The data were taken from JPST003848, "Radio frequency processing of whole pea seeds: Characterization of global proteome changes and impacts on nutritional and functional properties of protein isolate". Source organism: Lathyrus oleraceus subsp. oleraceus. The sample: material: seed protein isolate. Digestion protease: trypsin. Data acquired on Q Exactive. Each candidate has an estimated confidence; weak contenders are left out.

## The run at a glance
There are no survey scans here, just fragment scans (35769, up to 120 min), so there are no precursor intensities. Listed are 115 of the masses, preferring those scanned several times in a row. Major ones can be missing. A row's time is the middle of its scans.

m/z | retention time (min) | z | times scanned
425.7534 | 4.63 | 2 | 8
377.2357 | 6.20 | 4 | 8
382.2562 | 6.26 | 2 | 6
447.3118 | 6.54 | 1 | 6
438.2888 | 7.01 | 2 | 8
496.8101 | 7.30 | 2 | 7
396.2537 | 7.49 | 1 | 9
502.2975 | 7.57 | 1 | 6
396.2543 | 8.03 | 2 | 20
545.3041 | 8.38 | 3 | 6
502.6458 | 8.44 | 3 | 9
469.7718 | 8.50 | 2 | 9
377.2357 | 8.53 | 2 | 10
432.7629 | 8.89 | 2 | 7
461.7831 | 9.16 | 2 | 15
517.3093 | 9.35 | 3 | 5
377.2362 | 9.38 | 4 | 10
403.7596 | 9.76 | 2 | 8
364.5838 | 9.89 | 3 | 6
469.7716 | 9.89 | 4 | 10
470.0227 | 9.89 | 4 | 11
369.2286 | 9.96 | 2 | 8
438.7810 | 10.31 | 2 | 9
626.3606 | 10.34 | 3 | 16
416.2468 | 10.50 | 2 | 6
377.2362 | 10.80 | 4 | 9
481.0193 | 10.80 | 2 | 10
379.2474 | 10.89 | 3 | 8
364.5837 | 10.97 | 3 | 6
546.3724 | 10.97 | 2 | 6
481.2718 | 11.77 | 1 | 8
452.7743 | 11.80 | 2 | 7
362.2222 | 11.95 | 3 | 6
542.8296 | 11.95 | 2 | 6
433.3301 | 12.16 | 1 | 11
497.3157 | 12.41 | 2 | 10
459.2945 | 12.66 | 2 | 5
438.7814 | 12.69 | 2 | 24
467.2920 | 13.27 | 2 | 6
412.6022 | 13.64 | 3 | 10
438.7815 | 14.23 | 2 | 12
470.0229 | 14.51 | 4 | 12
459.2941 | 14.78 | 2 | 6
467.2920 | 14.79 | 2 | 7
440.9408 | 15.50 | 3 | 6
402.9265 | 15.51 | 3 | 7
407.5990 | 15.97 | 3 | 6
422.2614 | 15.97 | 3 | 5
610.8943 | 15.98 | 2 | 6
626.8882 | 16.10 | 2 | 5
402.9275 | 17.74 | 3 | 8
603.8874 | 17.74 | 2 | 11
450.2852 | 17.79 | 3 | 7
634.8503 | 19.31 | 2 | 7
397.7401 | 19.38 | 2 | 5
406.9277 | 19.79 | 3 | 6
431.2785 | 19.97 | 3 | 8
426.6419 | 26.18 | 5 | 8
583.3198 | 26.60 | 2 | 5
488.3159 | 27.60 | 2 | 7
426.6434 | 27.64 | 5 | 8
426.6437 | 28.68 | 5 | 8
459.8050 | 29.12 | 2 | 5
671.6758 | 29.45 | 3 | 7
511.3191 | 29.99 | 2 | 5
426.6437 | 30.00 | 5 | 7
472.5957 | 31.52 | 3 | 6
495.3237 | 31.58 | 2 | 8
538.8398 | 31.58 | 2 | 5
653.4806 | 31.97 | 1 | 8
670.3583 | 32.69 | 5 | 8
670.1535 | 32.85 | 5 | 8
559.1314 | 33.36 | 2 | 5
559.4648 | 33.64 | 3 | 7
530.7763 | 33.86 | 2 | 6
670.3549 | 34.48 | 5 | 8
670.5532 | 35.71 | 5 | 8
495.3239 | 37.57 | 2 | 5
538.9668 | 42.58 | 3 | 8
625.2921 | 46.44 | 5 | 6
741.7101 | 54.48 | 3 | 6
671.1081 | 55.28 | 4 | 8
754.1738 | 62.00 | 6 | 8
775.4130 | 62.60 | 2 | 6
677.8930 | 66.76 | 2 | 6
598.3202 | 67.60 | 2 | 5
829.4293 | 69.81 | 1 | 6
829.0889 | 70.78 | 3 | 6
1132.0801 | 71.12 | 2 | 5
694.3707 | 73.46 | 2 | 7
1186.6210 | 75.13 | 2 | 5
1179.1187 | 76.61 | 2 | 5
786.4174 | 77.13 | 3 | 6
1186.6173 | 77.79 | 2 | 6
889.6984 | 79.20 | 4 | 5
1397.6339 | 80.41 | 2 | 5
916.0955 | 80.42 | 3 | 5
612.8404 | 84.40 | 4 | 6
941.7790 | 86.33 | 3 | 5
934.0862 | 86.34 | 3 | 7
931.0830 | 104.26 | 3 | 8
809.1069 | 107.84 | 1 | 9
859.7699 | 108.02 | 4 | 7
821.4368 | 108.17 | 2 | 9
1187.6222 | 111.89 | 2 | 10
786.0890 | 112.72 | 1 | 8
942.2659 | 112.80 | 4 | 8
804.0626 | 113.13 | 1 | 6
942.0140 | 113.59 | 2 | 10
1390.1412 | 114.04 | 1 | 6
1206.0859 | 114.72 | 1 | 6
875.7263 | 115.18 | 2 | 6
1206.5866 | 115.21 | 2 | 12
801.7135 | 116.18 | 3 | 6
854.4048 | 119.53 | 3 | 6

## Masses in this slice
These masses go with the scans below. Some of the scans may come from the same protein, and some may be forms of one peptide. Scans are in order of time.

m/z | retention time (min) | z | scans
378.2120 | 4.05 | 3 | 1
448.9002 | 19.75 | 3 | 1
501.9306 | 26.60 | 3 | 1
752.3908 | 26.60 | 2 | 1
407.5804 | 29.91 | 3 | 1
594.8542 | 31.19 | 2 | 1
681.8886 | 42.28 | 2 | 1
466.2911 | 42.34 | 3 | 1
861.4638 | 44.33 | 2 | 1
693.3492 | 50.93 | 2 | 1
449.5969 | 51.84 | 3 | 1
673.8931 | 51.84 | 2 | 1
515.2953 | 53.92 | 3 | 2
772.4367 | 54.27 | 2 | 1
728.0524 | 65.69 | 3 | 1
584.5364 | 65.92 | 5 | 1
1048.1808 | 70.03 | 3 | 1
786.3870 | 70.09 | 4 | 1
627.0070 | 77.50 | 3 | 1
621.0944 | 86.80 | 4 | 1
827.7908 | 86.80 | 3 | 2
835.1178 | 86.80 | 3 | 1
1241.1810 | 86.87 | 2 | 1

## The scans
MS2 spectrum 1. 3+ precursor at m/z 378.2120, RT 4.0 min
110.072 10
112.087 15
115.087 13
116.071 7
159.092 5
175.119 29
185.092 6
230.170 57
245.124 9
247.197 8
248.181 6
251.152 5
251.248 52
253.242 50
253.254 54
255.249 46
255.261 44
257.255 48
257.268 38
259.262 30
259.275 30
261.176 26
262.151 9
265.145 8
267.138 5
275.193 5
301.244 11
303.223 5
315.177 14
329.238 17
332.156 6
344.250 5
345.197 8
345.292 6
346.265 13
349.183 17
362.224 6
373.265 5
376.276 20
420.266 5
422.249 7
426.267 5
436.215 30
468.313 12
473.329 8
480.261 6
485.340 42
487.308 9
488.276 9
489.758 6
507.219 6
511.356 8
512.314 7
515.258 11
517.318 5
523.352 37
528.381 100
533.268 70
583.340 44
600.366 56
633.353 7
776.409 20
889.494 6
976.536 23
Fragment matches: 175.119 [y1 +R] | 262.151 [y2 +S] | 349.183 [y3 +S] | 436.215 [y4 +S] | 533.268 [y5 +P] | 267.138 [y5²⁺] | 329.238 [b1 +[+229.1629]-V] | 485.340 [b2 +R] | 600.366 [b3 +D] | 245.124 [y2-NH3] | 332.156 [y3-NH3] | 515.258 [y5-H2O] | 468.313 [b2-NH3] | 583.340 [b3-NH3] | 301.244 [a1] | 112.087 [imm R-NH3] | 230.170 [intact tag]
Ranking:
* [+229.1629]-VRDPSSSR (highly likely)

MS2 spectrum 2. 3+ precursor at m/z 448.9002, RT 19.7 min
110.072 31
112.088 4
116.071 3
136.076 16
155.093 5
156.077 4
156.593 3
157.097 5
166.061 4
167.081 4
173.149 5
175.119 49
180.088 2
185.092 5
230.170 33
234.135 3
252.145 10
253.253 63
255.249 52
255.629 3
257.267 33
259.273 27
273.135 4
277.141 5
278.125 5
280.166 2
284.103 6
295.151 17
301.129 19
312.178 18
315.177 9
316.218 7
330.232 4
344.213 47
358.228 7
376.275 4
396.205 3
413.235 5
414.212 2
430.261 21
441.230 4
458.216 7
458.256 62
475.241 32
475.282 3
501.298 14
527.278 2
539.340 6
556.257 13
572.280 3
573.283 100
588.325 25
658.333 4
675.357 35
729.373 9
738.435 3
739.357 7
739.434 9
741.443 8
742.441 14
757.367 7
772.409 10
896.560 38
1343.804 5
Fragment matches: 175.119 [y1 +R] | 312.178 [y2 +H] | 156.593 [y2²⁺] | 475.241 [y3 +Y] | 588.325 [y4 +L] | 675.357 [y5 +S] | 772.409 [y6 +P] | 344.213 [b1 +[+229.1629]-N] | 458.256 [b2 +N] | 573.283 [b3 +D] | 757.367 [b5 +PS] | 295.151 [y2-NH3] | 458.216 [y3-NH3] | 658.333 [y5-NH3] | 441.230 [b2-NH3] | 556.257 [b3-NH3] | 739.357 [b5-H2O] | 316.218 [a1] | 430.261 [a2] | 729.373 [a5] | 157.097 [internal PS-CO] | 167.081 [internal PS-H2O] | 185.092 [internal PS] | 273.135 [internal YH-CO] | 301.129 [internal YH] | 414.212 [internal LYH] | 110.072 [imm H] | 112.088 [imm R-NH3] | 136.076 [imm Y] | 230.170 [intact tag]
Ranking:
* [+229.1629]-NNDPSLYHR (almost certain)

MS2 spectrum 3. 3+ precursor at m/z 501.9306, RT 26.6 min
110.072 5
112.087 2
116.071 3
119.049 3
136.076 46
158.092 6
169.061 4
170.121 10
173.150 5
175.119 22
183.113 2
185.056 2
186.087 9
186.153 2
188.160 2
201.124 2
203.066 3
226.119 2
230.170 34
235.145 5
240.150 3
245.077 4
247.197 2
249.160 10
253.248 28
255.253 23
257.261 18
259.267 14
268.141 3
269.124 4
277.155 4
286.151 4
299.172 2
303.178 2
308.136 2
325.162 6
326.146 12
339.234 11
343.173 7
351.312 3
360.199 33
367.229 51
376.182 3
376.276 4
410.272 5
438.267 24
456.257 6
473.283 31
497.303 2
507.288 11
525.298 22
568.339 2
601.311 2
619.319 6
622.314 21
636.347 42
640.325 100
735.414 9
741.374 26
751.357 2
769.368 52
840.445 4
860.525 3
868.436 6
Fragment matches: 175.119 [y1 +R] | 303.178 [y2 +Q] | 360.199 [y3 +G] | 473.283 [y4 +L] | 636.347 [y5 +Y] | 735.414 [y6 +V] | 367.229 [b1 +[+229.1629]-H] | 438.267 [b2 +A] | 525.298 [b3 +S] | 640.325 [b4 +D] | 769.368 [b5 +E] | 868.436 [b6 +V] | 601.311 [b9²⁺ +YLG] | 158.092 [y1-NH3] | 286.151 [y2-NH3] | 343.173 [y3-NH3] | 456.257 [y4-NH3] | 619.319 [y5-NH3] | 507.288 [b3-H2O] | 622.314 [b4-H2O] | 751.357 [b5-H2O] | 376.182 [b5-H2O²⁺] | 339.234 [a1] | 410.272 [a2] | 497.303 [a3] | 741.374 [a5] | 840.445 [a6] | 185.056 [internal SD-H2O] | 186.087 [internal GQ] | 203.066 [internal SD] | 245.077 [internal DE] | 249.160 [internal YL-CO] | 277.155 [internal YL] | 299.172 [internal LGQ] | 110.072 [imm H] | 112.087 [imm R-NH3] | 136.076 [imm Y] | 230.170 [intact tag]
Ranking:
* [+229.1629]-HASDEVYLGQR (almost certain)

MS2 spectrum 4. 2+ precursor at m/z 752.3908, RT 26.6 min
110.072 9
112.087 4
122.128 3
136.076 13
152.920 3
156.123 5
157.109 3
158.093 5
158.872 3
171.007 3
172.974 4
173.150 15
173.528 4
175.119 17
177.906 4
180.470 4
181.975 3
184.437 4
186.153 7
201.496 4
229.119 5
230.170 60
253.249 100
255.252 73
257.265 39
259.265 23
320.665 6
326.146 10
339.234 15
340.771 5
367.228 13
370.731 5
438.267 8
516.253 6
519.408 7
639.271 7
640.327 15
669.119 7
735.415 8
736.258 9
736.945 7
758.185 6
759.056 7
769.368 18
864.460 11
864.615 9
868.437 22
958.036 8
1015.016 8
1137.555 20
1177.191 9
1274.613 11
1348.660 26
Same neutral mass as scan 3, in a different charge state and at about the same time. Shared peaks include that scan's b1, b2, b4, b5, b6, y1 and y6.
Fragment matches: 175.119 [y1 +R] | 735.415 [y6] | 864.460 [y7 +E] | 1137.555 [y10 +ASD] | 367.228 [b1 +[+229.1629]-H] | 438.267 [b2 +A] | 640.327 [b4 +SD] | 769.368 [b5 +E] | 868.437 [b6 +V] | 516.253 [b7²⁺ +Y] | 157.109 [y1-H2O] | 158.093 [y1-NH3] | 339.234 [a1] | 110.072 [imm H] | 112.087 [imm R-NH3] | 136.076 [imm Y] | 230.170 [intact tag]
Ranking:
* [+229.1629]-HASDEVYLGQR (almost certain)

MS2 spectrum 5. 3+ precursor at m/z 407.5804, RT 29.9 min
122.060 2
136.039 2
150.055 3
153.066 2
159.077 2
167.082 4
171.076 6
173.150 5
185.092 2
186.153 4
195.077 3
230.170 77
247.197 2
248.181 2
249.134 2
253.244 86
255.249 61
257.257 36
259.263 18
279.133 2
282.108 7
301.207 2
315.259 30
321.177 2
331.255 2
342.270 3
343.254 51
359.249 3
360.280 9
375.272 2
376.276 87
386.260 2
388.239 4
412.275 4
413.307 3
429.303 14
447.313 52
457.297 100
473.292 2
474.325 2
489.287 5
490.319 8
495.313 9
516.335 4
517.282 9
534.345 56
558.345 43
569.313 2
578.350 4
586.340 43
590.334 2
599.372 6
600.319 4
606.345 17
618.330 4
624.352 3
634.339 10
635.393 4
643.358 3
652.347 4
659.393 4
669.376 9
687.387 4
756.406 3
Fragment matches: 376.276 [y1 +K[+229.1629]] | 447.313 [y2 +A] | 534.345 [y3 +S] | 635.393 [y4 +T] | 343.254 [b1 +[+229.1629]-I] | 457.297 [b2 +N] | 586.340 [b3 +E] | 687.387 [b4 +T] | 359.249 [y1-NH3] | 516.335 [y3-H2O] | 569.313 [b3-NH3] | 669.376 [b4-H2O] | 756.406 [b5-H2O] | 315.259 [a1] | 429.303 [a2] | 558.345 [a3] | 659.393 [a4] | 159.077 [internal SA] | 230.170 [intact tag]
Ranking:
* [+229.1629]-INETSAK[+229.1629] (almost certain)

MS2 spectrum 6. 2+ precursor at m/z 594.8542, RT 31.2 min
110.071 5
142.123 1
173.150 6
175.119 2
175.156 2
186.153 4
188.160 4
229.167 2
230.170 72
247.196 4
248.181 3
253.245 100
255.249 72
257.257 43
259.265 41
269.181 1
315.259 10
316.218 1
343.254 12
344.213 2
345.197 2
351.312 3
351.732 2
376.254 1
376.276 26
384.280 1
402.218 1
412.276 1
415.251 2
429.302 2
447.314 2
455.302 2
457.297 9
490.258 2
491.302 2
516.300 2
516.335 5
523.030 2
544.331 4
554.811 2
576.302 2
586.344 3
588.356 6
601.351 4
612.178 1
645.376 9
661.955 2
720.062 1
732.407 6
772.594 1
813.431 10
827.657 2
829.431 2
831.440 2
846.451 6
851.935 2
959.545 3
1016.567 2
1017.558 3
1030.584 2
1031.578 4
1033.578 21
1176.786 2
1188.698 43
Fragment matches: 376.276 [y1 +K[+229.1629]] | 491.302 [y2 +D] | 588.356 [y3 +P] | 645.376 [y4 +G] | 732.407 [y5 +S] | 846.451 [y6 +N] | 343.254 [b1 +[+229.1629]-L] | 457.297 [b2 +N] | 544.331 [b3 +S] | 601.351 [b4 +G] | 813.431 [b6 +PD] | 829.431 [y6-NH3] | 315.259 [a1] | 429.302 [a2] | 516.335 [a3] | 586.344 [precursor-NH3²⁺] | 1188.698 [precursor] | 230.170 [intact tag]
Ranking:
* [+229.1629]-LNSGPDK[+229.1629] (almost certain)

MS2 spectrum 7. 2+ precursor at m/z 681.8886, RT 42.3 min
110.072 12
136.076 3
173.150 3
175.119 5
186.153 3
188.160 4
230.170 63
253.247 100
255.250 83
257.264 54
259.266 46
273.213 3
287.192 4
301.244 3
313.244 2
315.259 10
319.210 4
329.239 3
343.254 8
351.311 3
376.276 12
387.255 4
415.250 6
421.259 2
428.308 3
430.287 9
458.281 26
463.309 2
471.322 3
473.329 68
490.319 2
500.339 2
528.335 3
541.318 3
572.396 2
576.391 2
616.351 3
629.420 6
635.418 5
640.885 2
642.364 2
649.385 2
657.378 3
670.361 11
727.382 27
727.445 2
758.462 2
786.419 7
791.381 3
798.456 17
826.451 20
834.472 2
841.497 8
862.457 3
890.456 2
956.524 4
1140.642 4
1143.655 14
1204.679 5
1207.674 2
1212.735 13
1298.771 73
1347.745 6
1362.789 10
Fragment matches: 376.276 [y1 +K[+229.1629]] | 473.329 [y2 +P] | 572.396 [y3 +V] | 629.420 [y4 +G] | 758.462 [y5 +E] | 343.254 [b1 +[+229.1629]-L] | 458.281 [b2 +D] | 791.381 [b5 +M[+15.9949]EG] | 890.456 [b6 +V] | 841.497 [y6-CH4SO] | 956.524 [y7-CH4SO] | 541.318 [b3-CH4SO] | 670.361 [b4-CH4SO] | 727.382 [b5-CH4SO] | 826.451 [b6-CH4SO] | 315.259 [a1] | 430.287 [a2] | 862.457 [a6] | 230.170 [intact tag]
Ranking:
* [+229.1629]-LDM[+15.9949]EGVPK[+229.1629] (almost certain)
Apparently also in the isolation window: [+229.1629]-GQIEELSK[+229.1629], charge 2, m/z 681.41; its peaks: 415.250 [b2] | 463.309 [y2] | 528.335 [b3] | 576.391 [y3] | 657.378 [b4] | 786.419 [b5] | 834.472 [y5]

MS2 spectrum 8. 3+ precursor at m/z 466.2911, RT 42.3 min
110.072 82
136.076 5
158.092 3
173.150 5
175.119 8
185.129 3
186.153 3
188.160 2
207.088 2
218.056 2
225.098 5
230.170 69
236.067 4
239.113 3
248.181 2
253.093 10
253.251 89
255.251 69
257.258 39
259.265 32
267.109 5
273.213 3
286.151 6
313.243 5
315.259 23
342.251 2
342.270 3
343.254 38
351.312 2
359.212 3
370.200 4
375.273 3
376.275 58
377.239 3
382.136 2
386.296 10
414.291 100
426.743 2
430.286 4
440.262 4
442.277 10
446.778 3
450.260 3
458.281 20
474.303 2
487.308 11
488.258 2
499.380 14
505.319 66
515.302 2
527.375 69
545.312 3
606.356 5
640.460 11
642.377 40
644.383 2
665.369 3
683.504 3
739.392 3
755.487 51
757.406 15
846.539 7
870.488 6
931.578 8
Fragment matches: 376.275 [y1 +K[+229.1629]] | 505.319 [y2 +E] | 642.377 [y3 +H] | 757.406 [y4 +D] | 870.488 [y5 +I] | 343.254 [b1 +[+229.1629]-I] | 414.291 [b2 +A] | 527.375 [b3 +I] | 640.460 [b4 +I] | 755.487 [b5 +D] | 446.778 [b6²⁺ +H] | 487.308 [y2-H2O] | 739.392 [y4-H2O] | 370.200 [y4-H2O²⁺] | 426.743 [y5-H2O²⁺] | 315.259 [a1] | 386.296 [a2] | 499.380 [a3] | 185.129 [internal AI] | 225.098 [internal DH-CO] | 239.113 [internal HE-CO] | 253.093 [internal DH] | 267.109 [internal HE] | 382.136 [internal DHE] | 110.072 [imm H] | 230.170 [intact tag]
Ranking:
* [+229.1629]-IAIIDHEK[+229.1629] (almost certain)

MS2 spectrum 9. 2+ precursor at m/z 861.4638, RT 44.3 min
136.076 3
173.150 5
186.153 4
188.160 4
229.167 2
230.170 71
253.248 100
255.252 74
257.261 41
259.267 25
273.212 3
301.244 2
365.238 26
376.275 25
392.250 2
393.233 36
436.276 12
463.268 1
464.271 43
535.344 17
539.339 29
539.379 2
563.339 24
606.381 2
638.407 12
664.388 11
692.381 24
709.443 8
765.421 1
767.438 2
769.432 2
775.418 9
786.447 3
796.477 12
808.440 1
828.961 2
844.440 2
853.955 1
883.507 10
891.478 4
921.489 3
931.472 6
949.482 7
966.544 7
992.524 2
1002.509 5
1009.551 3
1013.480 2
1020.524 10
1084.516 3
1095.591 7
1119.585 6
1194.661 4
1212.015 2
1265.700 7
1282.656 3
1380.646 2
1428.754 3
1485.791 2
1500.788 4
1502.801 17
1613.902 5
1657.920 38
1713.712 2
Fragment matches: 376.275 [y1 +K[+229.1629]] | 539.339 [y2 +Y] | 638.407 [y3 +V] | 709.443 [y4 +A] | 796.477 [y5 +S] | 883.507 [y6 +S] | 393.233 [b1 +[+229.1629]-Y] | 464.271 [b2 +A] | 563.339 [b3 +V] | 692.381 [b4 +E] | 1013.480 [b7 +M[+15.9949]SS] | 1084.516 [b8 +A] | 966.544 [y7-CH4SO] | 1095.591 [y8-CH4SO] | 1194.661 [y9-CH4SO] | 1265.700 [y10-CH4SO] | 775.418 [b5-CH4SO] | 949.482 [b7-CH4SO] | 1020.524 [b8-CH4SO] | 1119.585 [b9-CH4SO] | 1282.656 [b10-CH4SO] | 365.238 [a1] | 436.276 [a2] | 535.344 [a3] | 664.388 [a4] | 136.076 [imm Y] | 230.170 [intact tag]
Ranking:
* [+229.1629]-YAVEM[+15.9949]SSAVYK[+229.1629] (almost certain)

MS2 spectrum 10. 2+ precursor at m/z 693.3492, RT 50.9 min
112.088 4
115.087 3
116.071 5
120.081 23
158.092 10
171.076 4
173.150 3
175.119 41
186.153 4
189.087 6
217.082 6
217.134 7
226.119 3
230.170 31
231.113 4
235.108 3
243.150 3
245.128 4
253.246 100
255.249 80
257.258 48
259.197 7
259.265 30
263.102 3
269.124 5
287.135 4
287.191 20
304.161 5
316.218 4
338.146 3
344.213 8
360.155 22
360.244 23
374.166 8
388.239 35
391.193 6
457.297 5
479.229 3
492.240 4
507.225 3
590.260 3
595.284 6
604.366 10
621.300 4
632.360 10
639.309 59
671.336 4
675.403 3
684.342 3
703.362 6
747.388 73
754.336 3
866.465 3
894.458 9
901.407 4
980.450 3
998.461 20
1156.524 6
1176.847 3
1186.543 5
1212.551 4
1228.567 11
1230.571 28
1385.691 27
Fragment matches: 175.119 [y1 +R] | 304.161 [y2 +E] | 391.193 [y3 +S] | 492.240 [y4 +T] | 639.309 [y5 +F] | 754.336 [y6 +D] | 901.407 [y7 +F] | 998.461 [y8 +P] | 287.191 [b1 +[+229.1629]-G] | 388.239 [b2 +T] | 632.360 [b4 +PF] | 747.388 [b5 +D] | 894.458 [b6 +F] | 158.092 [y1-NH3] | 287.135 [y2-NH3] | 374.166 [y3-NH3] | 621.300 [y5-H2O] | 980.450 [y8-H2O] | 259.197 [a1] | 360.244 [a2] | 457.297 [a3] | 604.366 [a4] | 866.465 [a6] | 684.342 [precursor-H2O²⁺] | 1385.691 [precursor] | 171.076 [internal TS-H2O] | 189.087 [internal TS] | 217.082 [internal SE] | 217.134 [internal PF-CO] | 235.108 [internal FD-CO] | 245.128 [internal PF] | 263.102 [internal FD] | 360.155 [internal PFD] | 507.225 [internal PFDF] | 112.088 [imm R-NH3] | 120.081 [imm F] | 230.170 [intact tag]
Ranking:
* [+229.1629]-GTPFDFTSER (almost certain)

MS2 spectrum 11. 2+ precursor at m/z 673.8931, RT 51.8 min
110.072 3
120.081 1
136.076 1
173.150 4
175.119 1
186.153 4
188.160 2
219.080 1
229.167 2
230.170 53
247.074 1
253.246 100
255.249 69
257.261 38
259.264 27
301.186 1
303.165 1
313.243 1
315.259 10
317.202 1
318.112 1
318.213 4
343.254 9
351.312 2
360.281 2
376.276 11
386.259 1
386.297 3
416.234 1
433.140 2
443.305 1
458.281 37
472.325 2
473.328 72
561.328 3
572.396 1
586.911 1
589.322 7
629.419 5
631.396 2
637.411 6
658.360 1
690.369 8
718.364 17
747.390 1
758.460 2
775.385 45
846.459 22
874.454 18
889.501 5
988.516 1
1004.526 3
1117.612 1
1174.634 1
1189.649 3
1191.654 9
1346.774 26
Compared with scan 7, the neutral mass is about 15.99 Da lighter. The peaks in common include scan 7's b1, b2, y1, y2, y3, y4 and y5. Shifted by that mass: scan 7's b5 to 775.385, b6 to 874.454.
Fragment matches: 376.276 [y1 +K[+229.1629]] | 473.328 [y2 +P] | 572.396 [y3 +V] | 629.419 [y4 +G] | 758.460 [y5 +E] | 889.501 [y6 +M] | 1004.526 [y7 +D] | 343.254 [b1 +[+229.1629]-L] | 458.281 [b2 +D] | 589.322 [b3 +M] | 718.364 [b4 +E] | 775.385 [b5 +G] | 874.454 [b6 +V] | 315.259 [a1] | 561.328 [a3] | 690.369 [a4] | 747.390 [a5] | 846.459 [a6] | 1346.774 [precursor] | 318.112 [internal MEG] | 433.140 [internal DMEG] | 230.170 [intact tag]
Ranking:
* [+229.1629]-LDMEGVPK[+229.1629] (almost certain)

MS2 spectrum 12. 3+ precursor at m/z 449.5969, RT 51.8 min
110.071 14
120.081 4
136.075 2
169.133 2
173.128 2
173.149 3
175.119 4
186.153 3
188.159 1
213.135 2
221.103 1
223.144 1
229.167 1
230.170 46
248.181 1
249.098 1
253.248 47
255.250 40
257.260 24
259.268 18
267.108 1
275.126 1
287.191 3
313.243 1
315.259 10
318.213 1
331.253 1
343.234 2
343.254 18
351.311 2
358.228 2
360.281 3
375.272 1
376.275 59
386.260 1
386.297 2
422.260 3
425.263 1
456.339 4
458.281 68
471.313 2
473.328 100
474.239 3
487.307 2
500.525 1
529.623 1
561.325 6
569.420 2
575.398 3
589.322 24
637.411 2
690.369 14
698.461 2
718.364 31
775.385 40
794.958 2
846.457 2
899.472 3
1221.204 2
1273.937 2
Same neutral mass as scan 11, at another charge and at about the same time. The peaks in common include scan 11's b1, b2, b3, b4, b5, y1 and y2.
Fragment matches: 376.275 [y1 +K[+229.1629]] | 473.328 [y2 +P] | 343.254 [b1 +[+229.1629]-L] | 458.281 [b2 +D] | 589.322 [b3 +M] | 718.364 [b4 +E] | 775.385 [b5 +G] | 315.259 [a1] | 561.325 [a3] | 690.369 [a4] | 230.170 [intact tag]
Ranking:
* [+229.1629]-LDMEGVPK[+229.1629] (almost certain)

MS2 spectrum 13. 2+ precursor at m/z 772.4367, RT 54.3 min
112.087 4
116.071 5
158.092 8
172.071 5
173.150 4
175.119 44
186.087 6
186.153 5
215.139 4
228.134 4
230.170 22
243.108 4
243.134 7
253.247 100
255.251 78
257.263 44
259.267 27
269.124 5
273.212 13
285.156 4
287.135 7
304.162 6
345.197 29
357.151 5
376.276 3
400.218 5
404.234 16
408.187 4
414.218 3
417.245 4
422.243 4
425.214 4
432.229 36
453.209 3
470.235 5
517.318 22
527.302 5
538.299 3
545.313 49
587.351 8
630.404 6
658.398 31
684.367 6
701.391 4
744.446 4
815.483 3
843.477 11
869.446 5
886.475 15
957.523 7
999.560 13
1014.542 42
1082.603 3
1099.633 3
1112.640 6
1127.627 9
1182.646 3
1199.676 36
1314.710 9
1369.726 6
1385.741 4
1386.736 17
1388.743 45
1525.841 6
Fragment matches: 175.119 [y1 +R] | 304.162 [y2 +E] | 417.245 [y3 +I] | 587.351 [y5 +GL] | 701.391 [y6 +N] | 886.475 [y8 +NA] | 999.560 [y9 +I] | 1112.640 [y10 +L] | 1199.676 [y11 +S] | 345.197 [b1 +[+229.1629]-D] | 432.229 [b2 +S] | 545.313 [b3 +L] | 658.398 [b4 +I] | 843.477 [b6 +NA] | 957.523 [b7 +N] | 1014.542 [b8 +G] | 1127.627 [b9 +L] | 158.092 [y1-NH3] | 287.135 [y2-NH3] | 400.218 [y3-NH3] | 684.367 [y6-NH3] | 869.446 [y8-NH3] | 1182.646 [y11-NH3] | 414.218 [b2-H2O] | 527.302 [b3-H2O] | 404.234 [a2] | 517.318 [a3] | 630.404 [a4] | 815.483 [a6] | 1099.633 [a9] | 172.071 [internal NG] | 186.087 [internal NA] | 215.139 [internal IE-CO] | 228.134 [internal IN] | 243.108 [internal ANG] | 243.134 [internal IE] | 285.156 [internal NGL] | 357.151 [internal NANG] | 112.087 [imm R-NH3] | 230.170 [intact tag]
Ranking:
* [+229.1629]-DSLINANGLIER (about even)
* [+229.1629]-DSLINANGIIER (about even)
Mass alone cannot separate the I and L versions.

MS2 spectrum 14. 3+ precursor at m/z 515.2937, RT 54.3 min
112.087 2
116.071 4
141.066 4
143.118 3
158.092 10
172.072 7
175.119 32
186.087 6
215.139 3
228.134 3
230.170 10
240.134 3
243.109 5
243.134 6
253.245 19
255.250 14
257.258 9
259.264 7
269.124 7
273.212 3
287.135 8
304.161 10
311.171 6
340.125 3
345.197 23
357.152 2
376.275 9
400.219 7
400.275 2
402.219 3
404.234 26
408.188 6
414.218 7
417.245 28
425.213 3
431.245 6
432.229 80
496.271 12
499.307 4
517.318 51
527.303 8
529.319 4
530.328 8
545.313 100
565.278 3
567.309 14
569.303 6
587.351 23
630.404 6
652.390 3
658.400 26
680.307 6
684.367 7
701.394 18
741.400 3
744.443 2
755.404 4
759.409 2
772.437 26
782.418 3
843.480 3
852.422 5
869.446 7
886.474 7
Fragment matches: 175.119 [y1 +R] | 304.161 [y2 +E] | 417.245 [y3 +I] | 530.328 [y4 +L] | 587.351 [y5 +G] | 701.394 [y6 +N] | 886.474 [y8 +NA] | 345.197 [b1 +[+229.1629]-D] | 432.229 [b2 +S] | 545.313 [b3 +L] | 658.400 [b4 +I] | 772.437 [b5 +N] | 843.480 [b6 +A] | 158.092 [y1-NH3] | 287.135 [y2-NH3] | 400.219 [y3-NH3] | 684.367 [y6-NH3] | 869.446 [y8-NH3] | 414.218 [b2-H2O] | 527.303 [b3-H2O] | 404.234 [a2] | 517.318 [a3] | 630.404 [a4] | 744.443 [a5] | 172.072 [internal NG] | 186.087 [internal NA] | 215.139 [internal IE-CO] | 228.134 [internal IN] | 243.109 [internal ANG] | 243.134 [internal IE] | 357.152 [internal NANG] | 112.087 [imm R-NH3] | 230.170 [intact tag]
Ranking:
* [+229.1629]-DSLINANGLIER (about even)
* [+229.1629]-DSLINANGIIER (about even)
Mass alone cannot separate the I and L versions.

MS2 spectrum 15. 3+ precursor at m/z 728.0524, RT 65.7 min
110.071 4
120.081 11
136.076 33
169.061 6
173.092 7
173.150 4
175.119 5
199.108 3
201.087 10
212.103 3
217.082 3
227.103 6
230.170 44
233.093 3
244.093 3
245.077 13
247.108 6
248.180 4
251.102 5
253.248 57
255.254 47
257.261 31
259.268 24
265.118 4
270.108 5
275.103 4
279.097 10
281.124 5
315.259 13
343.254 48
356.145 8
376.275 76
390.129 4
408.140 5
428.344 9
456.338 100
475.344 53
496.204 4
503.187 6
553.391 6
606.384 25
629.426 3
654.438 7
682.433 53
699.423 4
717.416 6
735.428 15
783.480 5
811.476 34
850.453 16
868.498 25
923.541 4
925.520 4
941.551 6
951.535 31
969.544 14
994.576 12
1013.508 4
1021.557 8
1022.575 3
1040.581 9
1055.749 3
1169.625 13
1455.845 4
Fragment matches: 376.275 [y1 +K[+229.1629]] | 475.344 [y2 +V] | 606.384 [y3 +M] | 735.428 [y4 +E] | 850.453 [y5 +D] | 1013.508 [y6 +Y] | 343.254 [b1 +[+229.1629]-L] | 456.338 [b2 +L] | 553.391 [b3 +P] | 682.433 [b4 +E] | 811.476 [b5 +E] | 868.498 [b6 +G] | 969.544 [b7 +T] | 1040.581 [b8 +A] | 1169.625 [b9 +E] | 717.416 [y4-H2O] | 951.535 [b7-H2O] | 1022.575 [b8-H2O] | 315.259 [a1] | 428.344 [a2] | 654.438 [a4] | 783.480 [a5] | 941.551 [a7] | 173.092 [internal TA] | 199.108 [internal PE-CO] | 201.087 [internal AE] | 217.082 [internal DE-CO] | 227.103 [internal PE] | 245.077 [internal DE] | 251.102 [internal YD-CO] | 279.097 [internal YD] | 356.145 [internal PEE] | 390.129 [internal EYD-H2O] | 408.140 [internal EYD] | 136.076 [imm Y] | 230.170 [intact tag]
Ranking:
* [+229.1629]-LLPEEGTAEYDEMVK[+229.1629] (almost certain)

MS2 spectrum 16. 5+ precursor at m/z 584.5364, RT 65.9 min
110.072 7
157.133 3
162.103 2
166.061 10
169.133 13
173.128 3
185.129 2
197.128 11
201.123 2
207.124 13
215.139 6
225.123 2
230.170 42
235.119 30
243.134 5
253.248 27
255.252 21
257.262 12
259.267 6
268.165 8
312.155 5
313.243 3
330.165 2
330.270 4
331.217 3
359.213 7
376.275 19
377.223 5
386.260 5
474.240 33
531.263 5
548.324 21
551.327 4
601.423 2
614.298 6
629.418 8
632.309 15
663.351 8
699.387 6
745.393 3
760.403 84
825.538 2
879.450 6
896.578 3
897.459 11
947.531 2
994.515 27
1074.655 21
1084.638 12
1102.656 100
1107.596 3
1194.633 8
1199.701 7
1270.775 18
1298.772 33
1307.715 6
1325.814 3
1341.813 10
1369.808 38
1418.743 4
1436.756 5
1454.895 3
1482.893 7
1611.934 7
Fragment matches: 376.275 [y1 +K[+229.1629]] | 548.324 [y3 +GD] | 663.351 [y4 +D] | 760.403 [y5 +P] | 897.459 [y6 +H] | 994.515 [y7 +P] | 1107.596 [y8 +L] | 1194.633 [y9 +S] | 1307.715 [y10 +L] | 1436.756 [y11 +E] | 359.213 [b1 +[+229.1629]-E] | 474.240 [b2 +N[+0.9840]] | 531.263 [b3 +G] | 632.309 [b4 +T] | 745.393 [b5 +L] | 1102.656 [b6 +K[+229.1629]] | 1199.701 [b7 +P] | 1298.772 [b8 +V] | 1369.808 [b9 +A] | 1482.893 [b10 +I] | 1611.934 [b11 +E] | 879.450 [y6-H2O] | 1418.743 [y11-H2O] | 614.298 [b4-H2O] | 1084.638 [b6-H2O] | 331.217 [a1] | 1074.655 [a6] | 1270.775 [a8] | 1341.813 [a9] | 1454.895 [a10] | 157.133 [internal AI-CO] | 169.133 [internal PV-CO] | 173.128 [internal LS-CO] | 185.129 [internal AI] | 197.128 [internal PV] | 201.123 [internal LS] | 207.124 [internal PH-CO] | 215.139 [internal TL] | 225.123 [internal IE-H2O] | 235.119 [internal PH] | 243.134 [internal IE] | 268.165 [internal PVA] | 312.155 [internal ELS-H2O] | 330.165 [internal ELS] | 629.418 [internal GTLK[+229.1629]] | 110.072 [imm H] | 230.170 [intact tag]
Ranking:
* [+229.1629]-EN[+0.9840]GTLK[+229.1629]PVAIELSLPHPDGDK[+229.1629] (almost certain)

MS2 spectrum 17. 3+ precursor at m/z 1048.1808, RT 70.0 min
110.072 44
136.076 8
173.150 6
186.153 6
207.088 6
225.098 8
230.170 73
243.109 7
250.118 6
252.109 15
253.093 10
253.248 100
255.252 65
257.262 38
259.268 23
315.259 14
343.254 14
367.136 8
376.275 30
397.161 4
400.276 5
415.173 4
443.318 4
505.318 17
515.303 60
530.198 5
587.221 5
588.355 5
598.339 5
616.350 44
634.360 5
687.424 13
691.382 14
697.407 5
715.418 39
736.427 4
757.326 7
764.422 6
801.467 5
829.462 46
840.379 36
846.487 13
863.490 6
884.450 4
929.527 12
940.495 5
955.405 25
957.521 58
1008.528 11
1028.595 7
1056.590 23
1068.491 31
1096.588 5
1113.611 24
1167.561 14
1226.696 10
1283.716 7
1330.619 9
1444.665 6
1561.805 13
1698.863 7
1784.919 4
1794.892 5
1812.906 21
Fragment matches: 376.275 [y1 +K[+229.1629]] | 505.318 [y2 +E] | 634.360 [y3 +E] | 691.382 [y4 +G] | 840.379 [y5 +C[+45.9877]] | 955.405 [y6 +D] | 1068.491 [y7 +L] | 1167.561 [y8 +V] | 1330.619 [y9 +Y] | 1444.665 [y10 +N] | 343.254 [b1 +[+229.1629]-I] | 400.276 [b2 +G] | 515.303 [b3 +D] | 616.350 [b4 +T] | 715.418 [b5 +V] | 829.462 [b6 +N] | 957.521 [b7 +Q] | 1056.590 [b8 +V] | 1113.611 [b9 +G] | 1226.696 [b10 +L] | 1283.716 [b11 +G] | 1561.805 [b13 +YD] | 1698.863 [b14 +H] | 1812.906 [b15 +N] | 598.339 [b4-H2O] | 697.407 [b5-H2O] | 940.495 [b7-NH3] | 1096.588 [b9-NH3] | 1794.892 [b15-H2O] | 315.259 [a1] | 588.355 [a4] | 687.424 [a5] | 801.467 [a6] | 929.527 [a7] | 1028.595 [a8] | 1784.919 [a15] | 225.098 [internal DH-CO] | 243.109 [internal NQ] | 252.109 [internal HN] | 253.093 [internal DH] | 367.136 [internal DHN] | 415.173 [internal HNY] | 530.198 [internal YDHN] | 110.072 [imm H] | 136.076 [imm Y] | 230.170 [intact tag]
Ranking:
* [+229.1629]-IGDTVNQVGLGYDHNYVLDC[+45.9877]GEEK[+229.1629] (highly likely)

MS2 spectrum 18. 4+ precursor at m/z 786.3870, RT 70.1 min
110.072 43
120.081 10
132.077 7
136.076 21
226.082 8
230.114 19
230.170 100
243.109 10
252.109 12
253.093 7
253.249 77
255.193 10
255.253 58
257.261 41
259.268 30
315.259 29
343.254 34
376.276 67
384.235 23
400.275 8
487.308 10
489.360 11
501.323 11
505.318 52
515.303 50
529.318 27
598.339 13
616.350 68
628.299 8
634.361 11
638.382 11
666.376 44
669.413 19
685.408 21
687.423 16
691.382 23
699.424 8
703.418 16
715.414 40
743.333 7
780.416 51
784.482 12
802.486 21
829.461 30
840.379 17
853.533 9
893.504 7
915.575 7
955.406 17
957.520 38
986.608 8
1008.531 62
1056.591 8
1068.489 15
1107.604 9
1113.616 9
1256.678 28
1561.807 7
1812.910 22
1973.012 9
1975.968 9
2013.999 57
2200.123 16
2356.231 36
Same neutral mass as scan 17, in a different charge state and at about the same time. Shared peaks include that scan's b15, y1, y2, y3, y4, y5, y6 and y7.
Fragment matches: 376.276 [y1 +K[+229.1629]] | 505.318 [y2 +E] | 634.361 [y3 +E] | 691.382 [y4 +G] | 840.379 [y5 +C[+45.9877]] | 955.406 [y6 +D] | 1068.489 [y7 +L] | 343.254 [b1 +[+229.1629]-I] | 400.275 [b2 +G] | 515.303 [b3 +D] | 616.350 [b4 +T] | 715.414 [b5 +V] | 829.461 [b6 +N] | 957.520 [b7 +Q] | 1056.591 [b8 +V] | 1113.616 [b9 +G] | 1561.807 [b13] | 1812.910 [b15 +HN] | 1975.968 [b16 +Y] | 598.339 [b4-H2O] | 315.259 [a1] | 487.308 [a3] | 687.423 [a5] | 243.109 [internal NQ] | 252.109 [internal HN] | 253.093 [internal DH] | 110.072 [imm H] | 136.076 [imm Y] | 230.170 [intact tag]
Ranking:
* [+229.1629]-IGDTVNQVGLGYDHNYVLDC[+45.9877]GEEK[+229.1629] (highly likely)
Apparently also in the isolation window: [+229.1629]-ATVTTVIALPPEEENALK[+229.1629], charge 3, m/z 785.46; its peaks: 489.360 [y2] | 501.323 [b3] | 703.418 [b5] | 802.486 [b6] | 915.575 [b7] | 986.608 [b8]

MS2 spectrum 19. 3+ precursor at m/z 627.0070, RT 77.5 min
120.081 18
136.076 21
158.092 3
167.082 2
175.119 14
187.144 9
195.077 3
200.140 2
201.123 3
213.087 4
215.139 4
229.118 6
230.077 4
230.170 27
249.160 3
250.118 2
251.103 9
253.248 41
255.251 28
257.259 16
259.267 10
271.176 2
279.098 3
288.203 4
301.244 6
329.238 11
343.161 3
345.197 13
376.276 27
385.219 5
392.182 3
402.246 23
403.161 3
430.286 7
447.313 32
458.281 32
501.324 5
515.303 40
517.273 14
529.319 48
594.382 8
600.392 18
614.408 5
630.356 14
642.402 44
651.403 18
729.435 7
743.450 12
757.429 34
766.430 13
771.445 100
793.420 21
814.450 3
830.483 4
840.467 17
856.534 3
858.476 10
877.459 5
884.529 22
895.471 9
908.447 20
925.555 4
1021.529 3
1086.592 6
Fragment matches: 175.119 [y1 +R] | 288.203 [y2 +L] | 402.246 [y3 +N] | 517.273 [y4 +D] | 630.356 [y5 +L] | 793.420 [y6 +Y] | 908.447 [y7 +D] | 1021.529 [y8 +L] | 329.238 [b1 +[+229.1629]-V] | 458.281 [b2 +E] | 515.303 [b3 +G] | 757.429 [b5 +LE] | 858.476 [b6 +T] | 1086.592 [b8 +LD] | 158.092 [y1-NH3] | 271.176 [y2-NH3] | 385.219 [y3-NH3] | 840.467 [b6-H2O] | 301.244 [a1] | 430.286 [a2] | 729.435 [a5] | 830.483 [a6] | 343.161 [internal LDN] | 392.182 [internal LDY] | 136.076 [imm Y] | 230.170 [intact tag]
Ranking:
* [+229.1629]-VEGLETLDYLDNLR (almost certain)

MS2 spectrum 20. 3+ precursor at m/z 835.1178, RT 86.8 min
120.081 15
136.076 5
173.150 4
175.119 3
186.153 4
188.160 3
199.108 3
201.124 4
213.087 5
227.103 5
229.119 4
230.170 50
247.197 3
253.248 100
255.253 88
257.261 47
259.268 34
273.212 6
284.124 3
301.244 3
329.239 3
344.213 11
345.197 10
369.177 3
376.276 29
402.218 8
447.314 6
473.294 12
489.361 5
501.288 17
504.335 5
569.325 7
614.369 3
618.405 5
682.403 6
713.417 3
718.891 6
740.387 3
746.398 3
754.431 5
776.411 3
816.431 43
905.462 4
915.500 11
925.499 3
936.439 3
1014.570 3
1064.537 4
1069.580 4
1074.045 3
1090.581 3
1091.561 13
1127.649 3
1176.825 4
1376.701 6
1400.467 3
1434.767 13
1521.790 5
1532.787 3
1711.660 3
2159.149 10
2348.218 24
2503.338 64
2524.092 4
Fragment matches: 376.276 [y1 +K[+229.1629]] | 504.335 [y2 +Q] | 754.431 [y4 +SY] | 1069.580 [y7 +SVE] | 1376.701 [y10 +GLD[+21.9819]] | 2159.149 [y18] | 345.197 [b1 +[+229.1629]-D] | 402.218 [b2 +G] | 501.288 [b3 +V] | 614.369 [b4 +L] | 816.431 [b6 +SD] | 915.500 [b7 +V] | 1014.570 [b8 +V] | 1127.649 [b9 +L] | 1434.767 [b12 +GLD[+21.9819]] | 1521.790 [b13 +S] | 473.294 [a3] | 2503.338 [precursor] | 136.076 [imm Y] | 230.170 [intact tag]
Ranking:
* [+229.1629]-DGVLSDVVLGLDSVESYQK[+229.1629] + a sodium ion in place of a proton (+21.982 Da) (site open) (highly likely)

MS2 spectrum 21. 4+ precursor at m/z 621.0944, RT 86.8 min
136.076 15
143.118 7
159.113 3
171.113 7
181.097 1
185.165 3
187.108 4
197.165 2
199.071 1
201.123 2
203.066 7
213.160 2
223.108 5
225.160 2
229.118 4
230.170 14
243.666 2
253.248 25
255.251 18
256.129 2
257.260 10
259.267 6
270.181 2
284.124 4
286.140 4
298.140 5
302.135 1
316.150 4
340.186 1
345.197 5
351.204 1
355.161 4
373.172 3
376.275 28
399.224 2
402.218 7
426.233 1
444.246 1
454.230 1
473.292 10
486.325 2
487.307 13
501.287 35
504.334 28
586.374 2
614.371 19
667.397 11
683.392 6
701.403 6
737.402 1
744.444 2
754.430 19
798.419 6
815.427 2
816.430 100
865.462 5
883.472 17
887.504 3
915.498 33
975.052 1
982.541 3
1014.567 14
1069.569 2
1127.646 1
Compared with scan 20, this peptide measures about 21.98 Da lighter. The peaks in common include scan 20's b6, b7, b8, b9, y1, y2, y4 and y7.
Fragment matches: 376.275 [y1 +K[+229.1629]] | 504.334 [y2 +Q] | 667.397 [y3 +Y] | 754.430 [y4 +S] | 883.472 [y5 +E] | 982.541 [y6 +V] | 1069.569 [y7 +S] | 345.197 [b1 +[+229.1629]-D] | 402.218 [b2 +G] | 501.287 [b3 +V] | 614.371 [b4 +L] | 701.403 [b5 +S] | 816.430 [b6 +D] | 915.498 [b7 +V] | 1014.567 [b8 +V] | 1127.646 [b9 +L] | 486.325 [y2-H2O] | 487.307 [y2-NH3] | 737.402 [y4-NH3] | 865.462 [y5-H2O] | 683.392 [b5-H2O] | 798.419 [b6-H2O] | 473.292 [a3] | 586.374 [a4] | 887.504 [a7] | 143.118 [internal LG-CO] | 159.113 [internal SV-CO] | 171.113 [internal LG] | 185.165 [internal VL-CO] | 187.108 [internal SV] | 201.123 [internal LS] | 203.066 [internal SD] | 213.160 [internal VL] | 229.118 [internal LD] | 270.181 [internal GVL] | 284.124 [internal SDV-H2O] | 286.140 [internal GLD] | 298.140 [internal LSD-H2O] | 302.135 [internal SDV] | 316.150 [internal LSD] | 373.172 [internal GLDS] | 399.224 [internal LGLD] | 136.076 [imm Y] | 230.170 [intact tag]
Ranking:
* [+229.1629]-DGVLSDVVLGLDSVESYQK[+229.1629] (almost certain)

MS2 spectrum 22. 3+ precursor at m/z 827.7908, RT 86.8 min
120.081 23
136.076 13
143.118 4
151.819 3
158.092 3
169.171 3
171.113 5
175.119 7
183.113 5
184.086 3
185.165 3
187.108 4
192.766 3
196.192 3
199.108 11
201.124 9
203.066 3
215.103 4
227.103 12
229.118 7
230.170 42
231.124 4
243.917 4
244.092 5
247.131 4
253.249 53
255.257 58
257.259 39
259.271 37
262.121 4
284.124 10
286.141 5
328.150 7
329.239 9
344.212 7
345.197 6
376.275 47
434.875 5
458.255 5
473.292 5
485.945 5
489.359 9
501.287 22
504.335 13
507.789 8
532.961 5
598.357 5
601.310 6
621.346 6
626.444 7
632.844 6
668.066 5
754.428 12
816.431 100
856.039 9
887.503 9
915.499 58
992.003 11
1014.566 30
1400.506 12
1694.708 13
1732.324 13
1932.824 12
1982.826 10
Same neutral mass as scan 21, at another charge and at about the same time. Shared peaks include scan 21's b1, b3, b6, b7, b8, y1, y2 and y4.
Fragment matches: 376.275 [y1 +K[+229.1629]] | 504.335 [y2 +Q] | 754.428 [y4 +SY] | 345.197 [b1 +[+229.1629]-D] | 501.287 [b3 +GV] | 816.431 [b6 +LSD] | 915.499 [b7 +V] | 1014.566 [b8 +V] | 473.292 [a3] | 887.503 [a7] | 286.141 [internal GLD] | 136.076 [imm Y] | 230.170 [intact tag]
Ranking:
* [+229.1629]-DGVLSDVVLGLDSVESYQK[+229.1629] (highly likely)

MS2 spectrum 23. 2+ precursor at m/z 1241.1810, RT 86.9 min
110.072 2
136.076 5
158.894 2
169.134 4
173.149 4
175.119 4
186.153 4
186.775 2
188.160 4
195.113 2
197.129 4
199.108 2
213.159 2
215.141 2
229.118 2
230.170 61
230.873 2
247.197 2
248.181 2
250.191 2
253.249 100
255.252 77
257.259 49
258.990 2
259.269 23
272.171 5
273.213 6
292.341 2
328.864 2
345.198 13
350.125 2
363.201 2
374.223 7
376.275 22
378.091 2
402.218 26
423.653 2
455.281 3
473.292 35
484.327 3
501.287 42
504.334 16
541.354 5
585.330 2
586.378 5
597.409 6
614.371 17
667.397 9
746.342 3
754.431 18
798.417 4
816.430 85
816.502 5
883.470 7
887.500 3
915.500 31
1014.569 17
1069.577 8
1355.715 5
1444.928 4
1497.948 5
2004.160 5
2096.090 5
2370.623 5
The same neutral mass as scan 21, at another charge and at about the same time. The peaks in common include that scan's b7, b8, y1, y2, y3, y4, y5 and y7.
Fragment matches: 376.275 [y1 +K[+229.1629]] | 504.334 [y2 +Q] | 667.397 [y3 +Y] | 754.431 [y4 +S] | 883.470 [y5 +E] | 1069.577 [y7 +SV] | 345.198 [b1 +[+229.1629]-D] | 402.218 [b2 +G] | 501.287 [b3 +V] | 614.371 [b4 +L] | 816.430 [b6 +SD] | 915.500 [b7 +V] | 1014.569 [b8 +V] | 798.417 [b6-H2O] | 374.223 [a2] | 473.292 [a3] | 586.378 [a4] | 887.500 [a7] | 213.159 [internal VL] | 229.118 [internal LD] | 136.076 [imm Y] | 230.170 [intact tag]
Ranking:
* [+229.1629]-DGVLSDVVLGLDSVESYQK[+229.1629] (almost certain)

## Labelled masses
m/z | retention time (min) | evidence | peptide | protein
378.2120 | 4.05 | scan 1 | [+229.1629]-VRDPSSSR | Aldose 1-epimerase (A0A9D4YN18)
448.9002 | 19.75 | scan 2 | [+229.1629]-NNDPSLYHR | LOX1.2
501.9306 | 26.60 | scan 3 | [+229.1629]-HASDEVYLGQR | LOX1.2
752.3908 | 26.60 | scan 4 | [+229.1629]-HASDEVYLGQR | LOX1.2
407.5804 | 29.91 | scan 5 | [+229.1629]-INETSAK[+229.1629] | LOX1.2
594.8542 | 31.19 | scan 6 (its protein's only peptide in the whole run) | [+229.1629]-LNSGPDK[+229.1629] | ATP synthase subunit gamma, mitochondrial (A0A9D4X9X4) (rests on one peptide)
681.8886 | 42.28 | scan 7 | [+229.1629]-LDM[+15.9949]EGVPK[+229.1629] | Aldose 1-epimerase (A0A9D4YN18)
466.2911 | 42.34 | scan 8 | [+229.1629]-IAIIDHEK[+229.1629] | glucose-6-phosphate 1-epimerase (A0A9D5GYM1)
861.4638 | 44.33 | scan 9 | [+229.1629]-YAVEM[+15.9949]SSAVYK[+229.1629] | LOX1.2
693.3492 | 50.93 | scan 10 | [+229.1629]-GTPFDFTSER | Aldose 1-epimerase (A0A9D4YN18)
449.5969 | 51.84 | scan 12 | [+229.1629]-LDMEGVPK[+229.1629] | Aldose 1-epimerase (A0A9D4YN18)
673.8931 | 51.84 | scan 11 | [+229.1629]-LDMEGVPK[+229.1629] | Aldose 1-epimerase (A0A9D4YN18)
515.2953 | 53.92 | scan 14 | [+229.1629]-DSLINANGLIER (I or L uncertain) | LOX1.2
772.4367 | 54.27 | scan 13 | [+229.1629]-DSLINANGLIER (I or L uncertain) | LOX1.2
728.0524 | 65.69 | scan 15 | [+229.1629]-LLPEEGTAEYDEMVK[+229.1629] | LOX1.2
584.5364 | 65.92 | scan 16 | [+229.1629]-EN[+0.9840]GTLK[+229.1629]PVAIELSLPHPDGDK[+229.1629] | LOX1.2
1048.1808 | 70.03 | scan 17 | [+229.1629]-IGDTVNQVGLGYDHNYVLDC[+45.9877]GEEK[+229.1629] | Aldose 1-epimerase (A0A9D4YN18)
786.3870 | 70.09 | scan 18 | [+229.1629]-IGDTVNQVGLGYDHNYVLDC[+45.9877]GEEK[+229.1629] | Aldose 1-epimerase (A0A9D4YN18)
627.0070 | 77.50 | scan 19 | [+229.1629]-VEGLETLDYLDNLR | glucose-6-phosphate 1-epimerase (A0A9D5GYM1)
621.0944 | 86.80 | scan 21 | [+229.1629]-DGVLSDVVLGLDSVESYQK[+229.1629] | Aldose 1-epimerase (A0A9D4YN18)
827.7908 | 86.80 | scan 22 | [+229.1629]-DGVLSDVVLGLDSVESYQK[+229.1629] | Aldose 1-epimerase (A0A9D4YN18)
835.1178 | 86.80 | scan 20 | [+229.1629]-DGVLSDVVLGLDSVESYQK[+229.1629] + a sodium ion in place of a proton (+21.982 Da) (site open) | Aldose 1-epimerase (A0A9D4YN18)
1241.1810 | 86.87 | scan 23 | [+229.1629]-DGVLSDVVLGLDSVESYQK[+229.1629] | Aldose 1-epimerase (A0A9D4YN18)

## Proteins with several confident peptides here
- Scans 1, 7, 10, 11, 12, 17, 18, 20, 21, 22 and 23: 5 peptides of Aldose 1-epimerase (KIW84_010805, A0A9D4YN18). These scans cover residues 38-56, 150-157, 211-220, 222-245 and 254-261 of its 335 residues.
- Scans 2, 3, 4, 5, 9, 13, 14, 15 and 16: 7 peptides of Seed linoleate 9S-lipoxygenase-2 (LOX1.2, P14856). These scans cover residues 446-452, 464-484, 570-581, 588-598, 740-754, 783-793 and 826-834 of its 864 residues.
- Scans 8 and 19: 2 peptides of glucose-6-phosphate 1-epimerase (KIW84_014049, A0A9D5GYM1). These scans cover residues 189-202 and 231-238 of its 323 residues.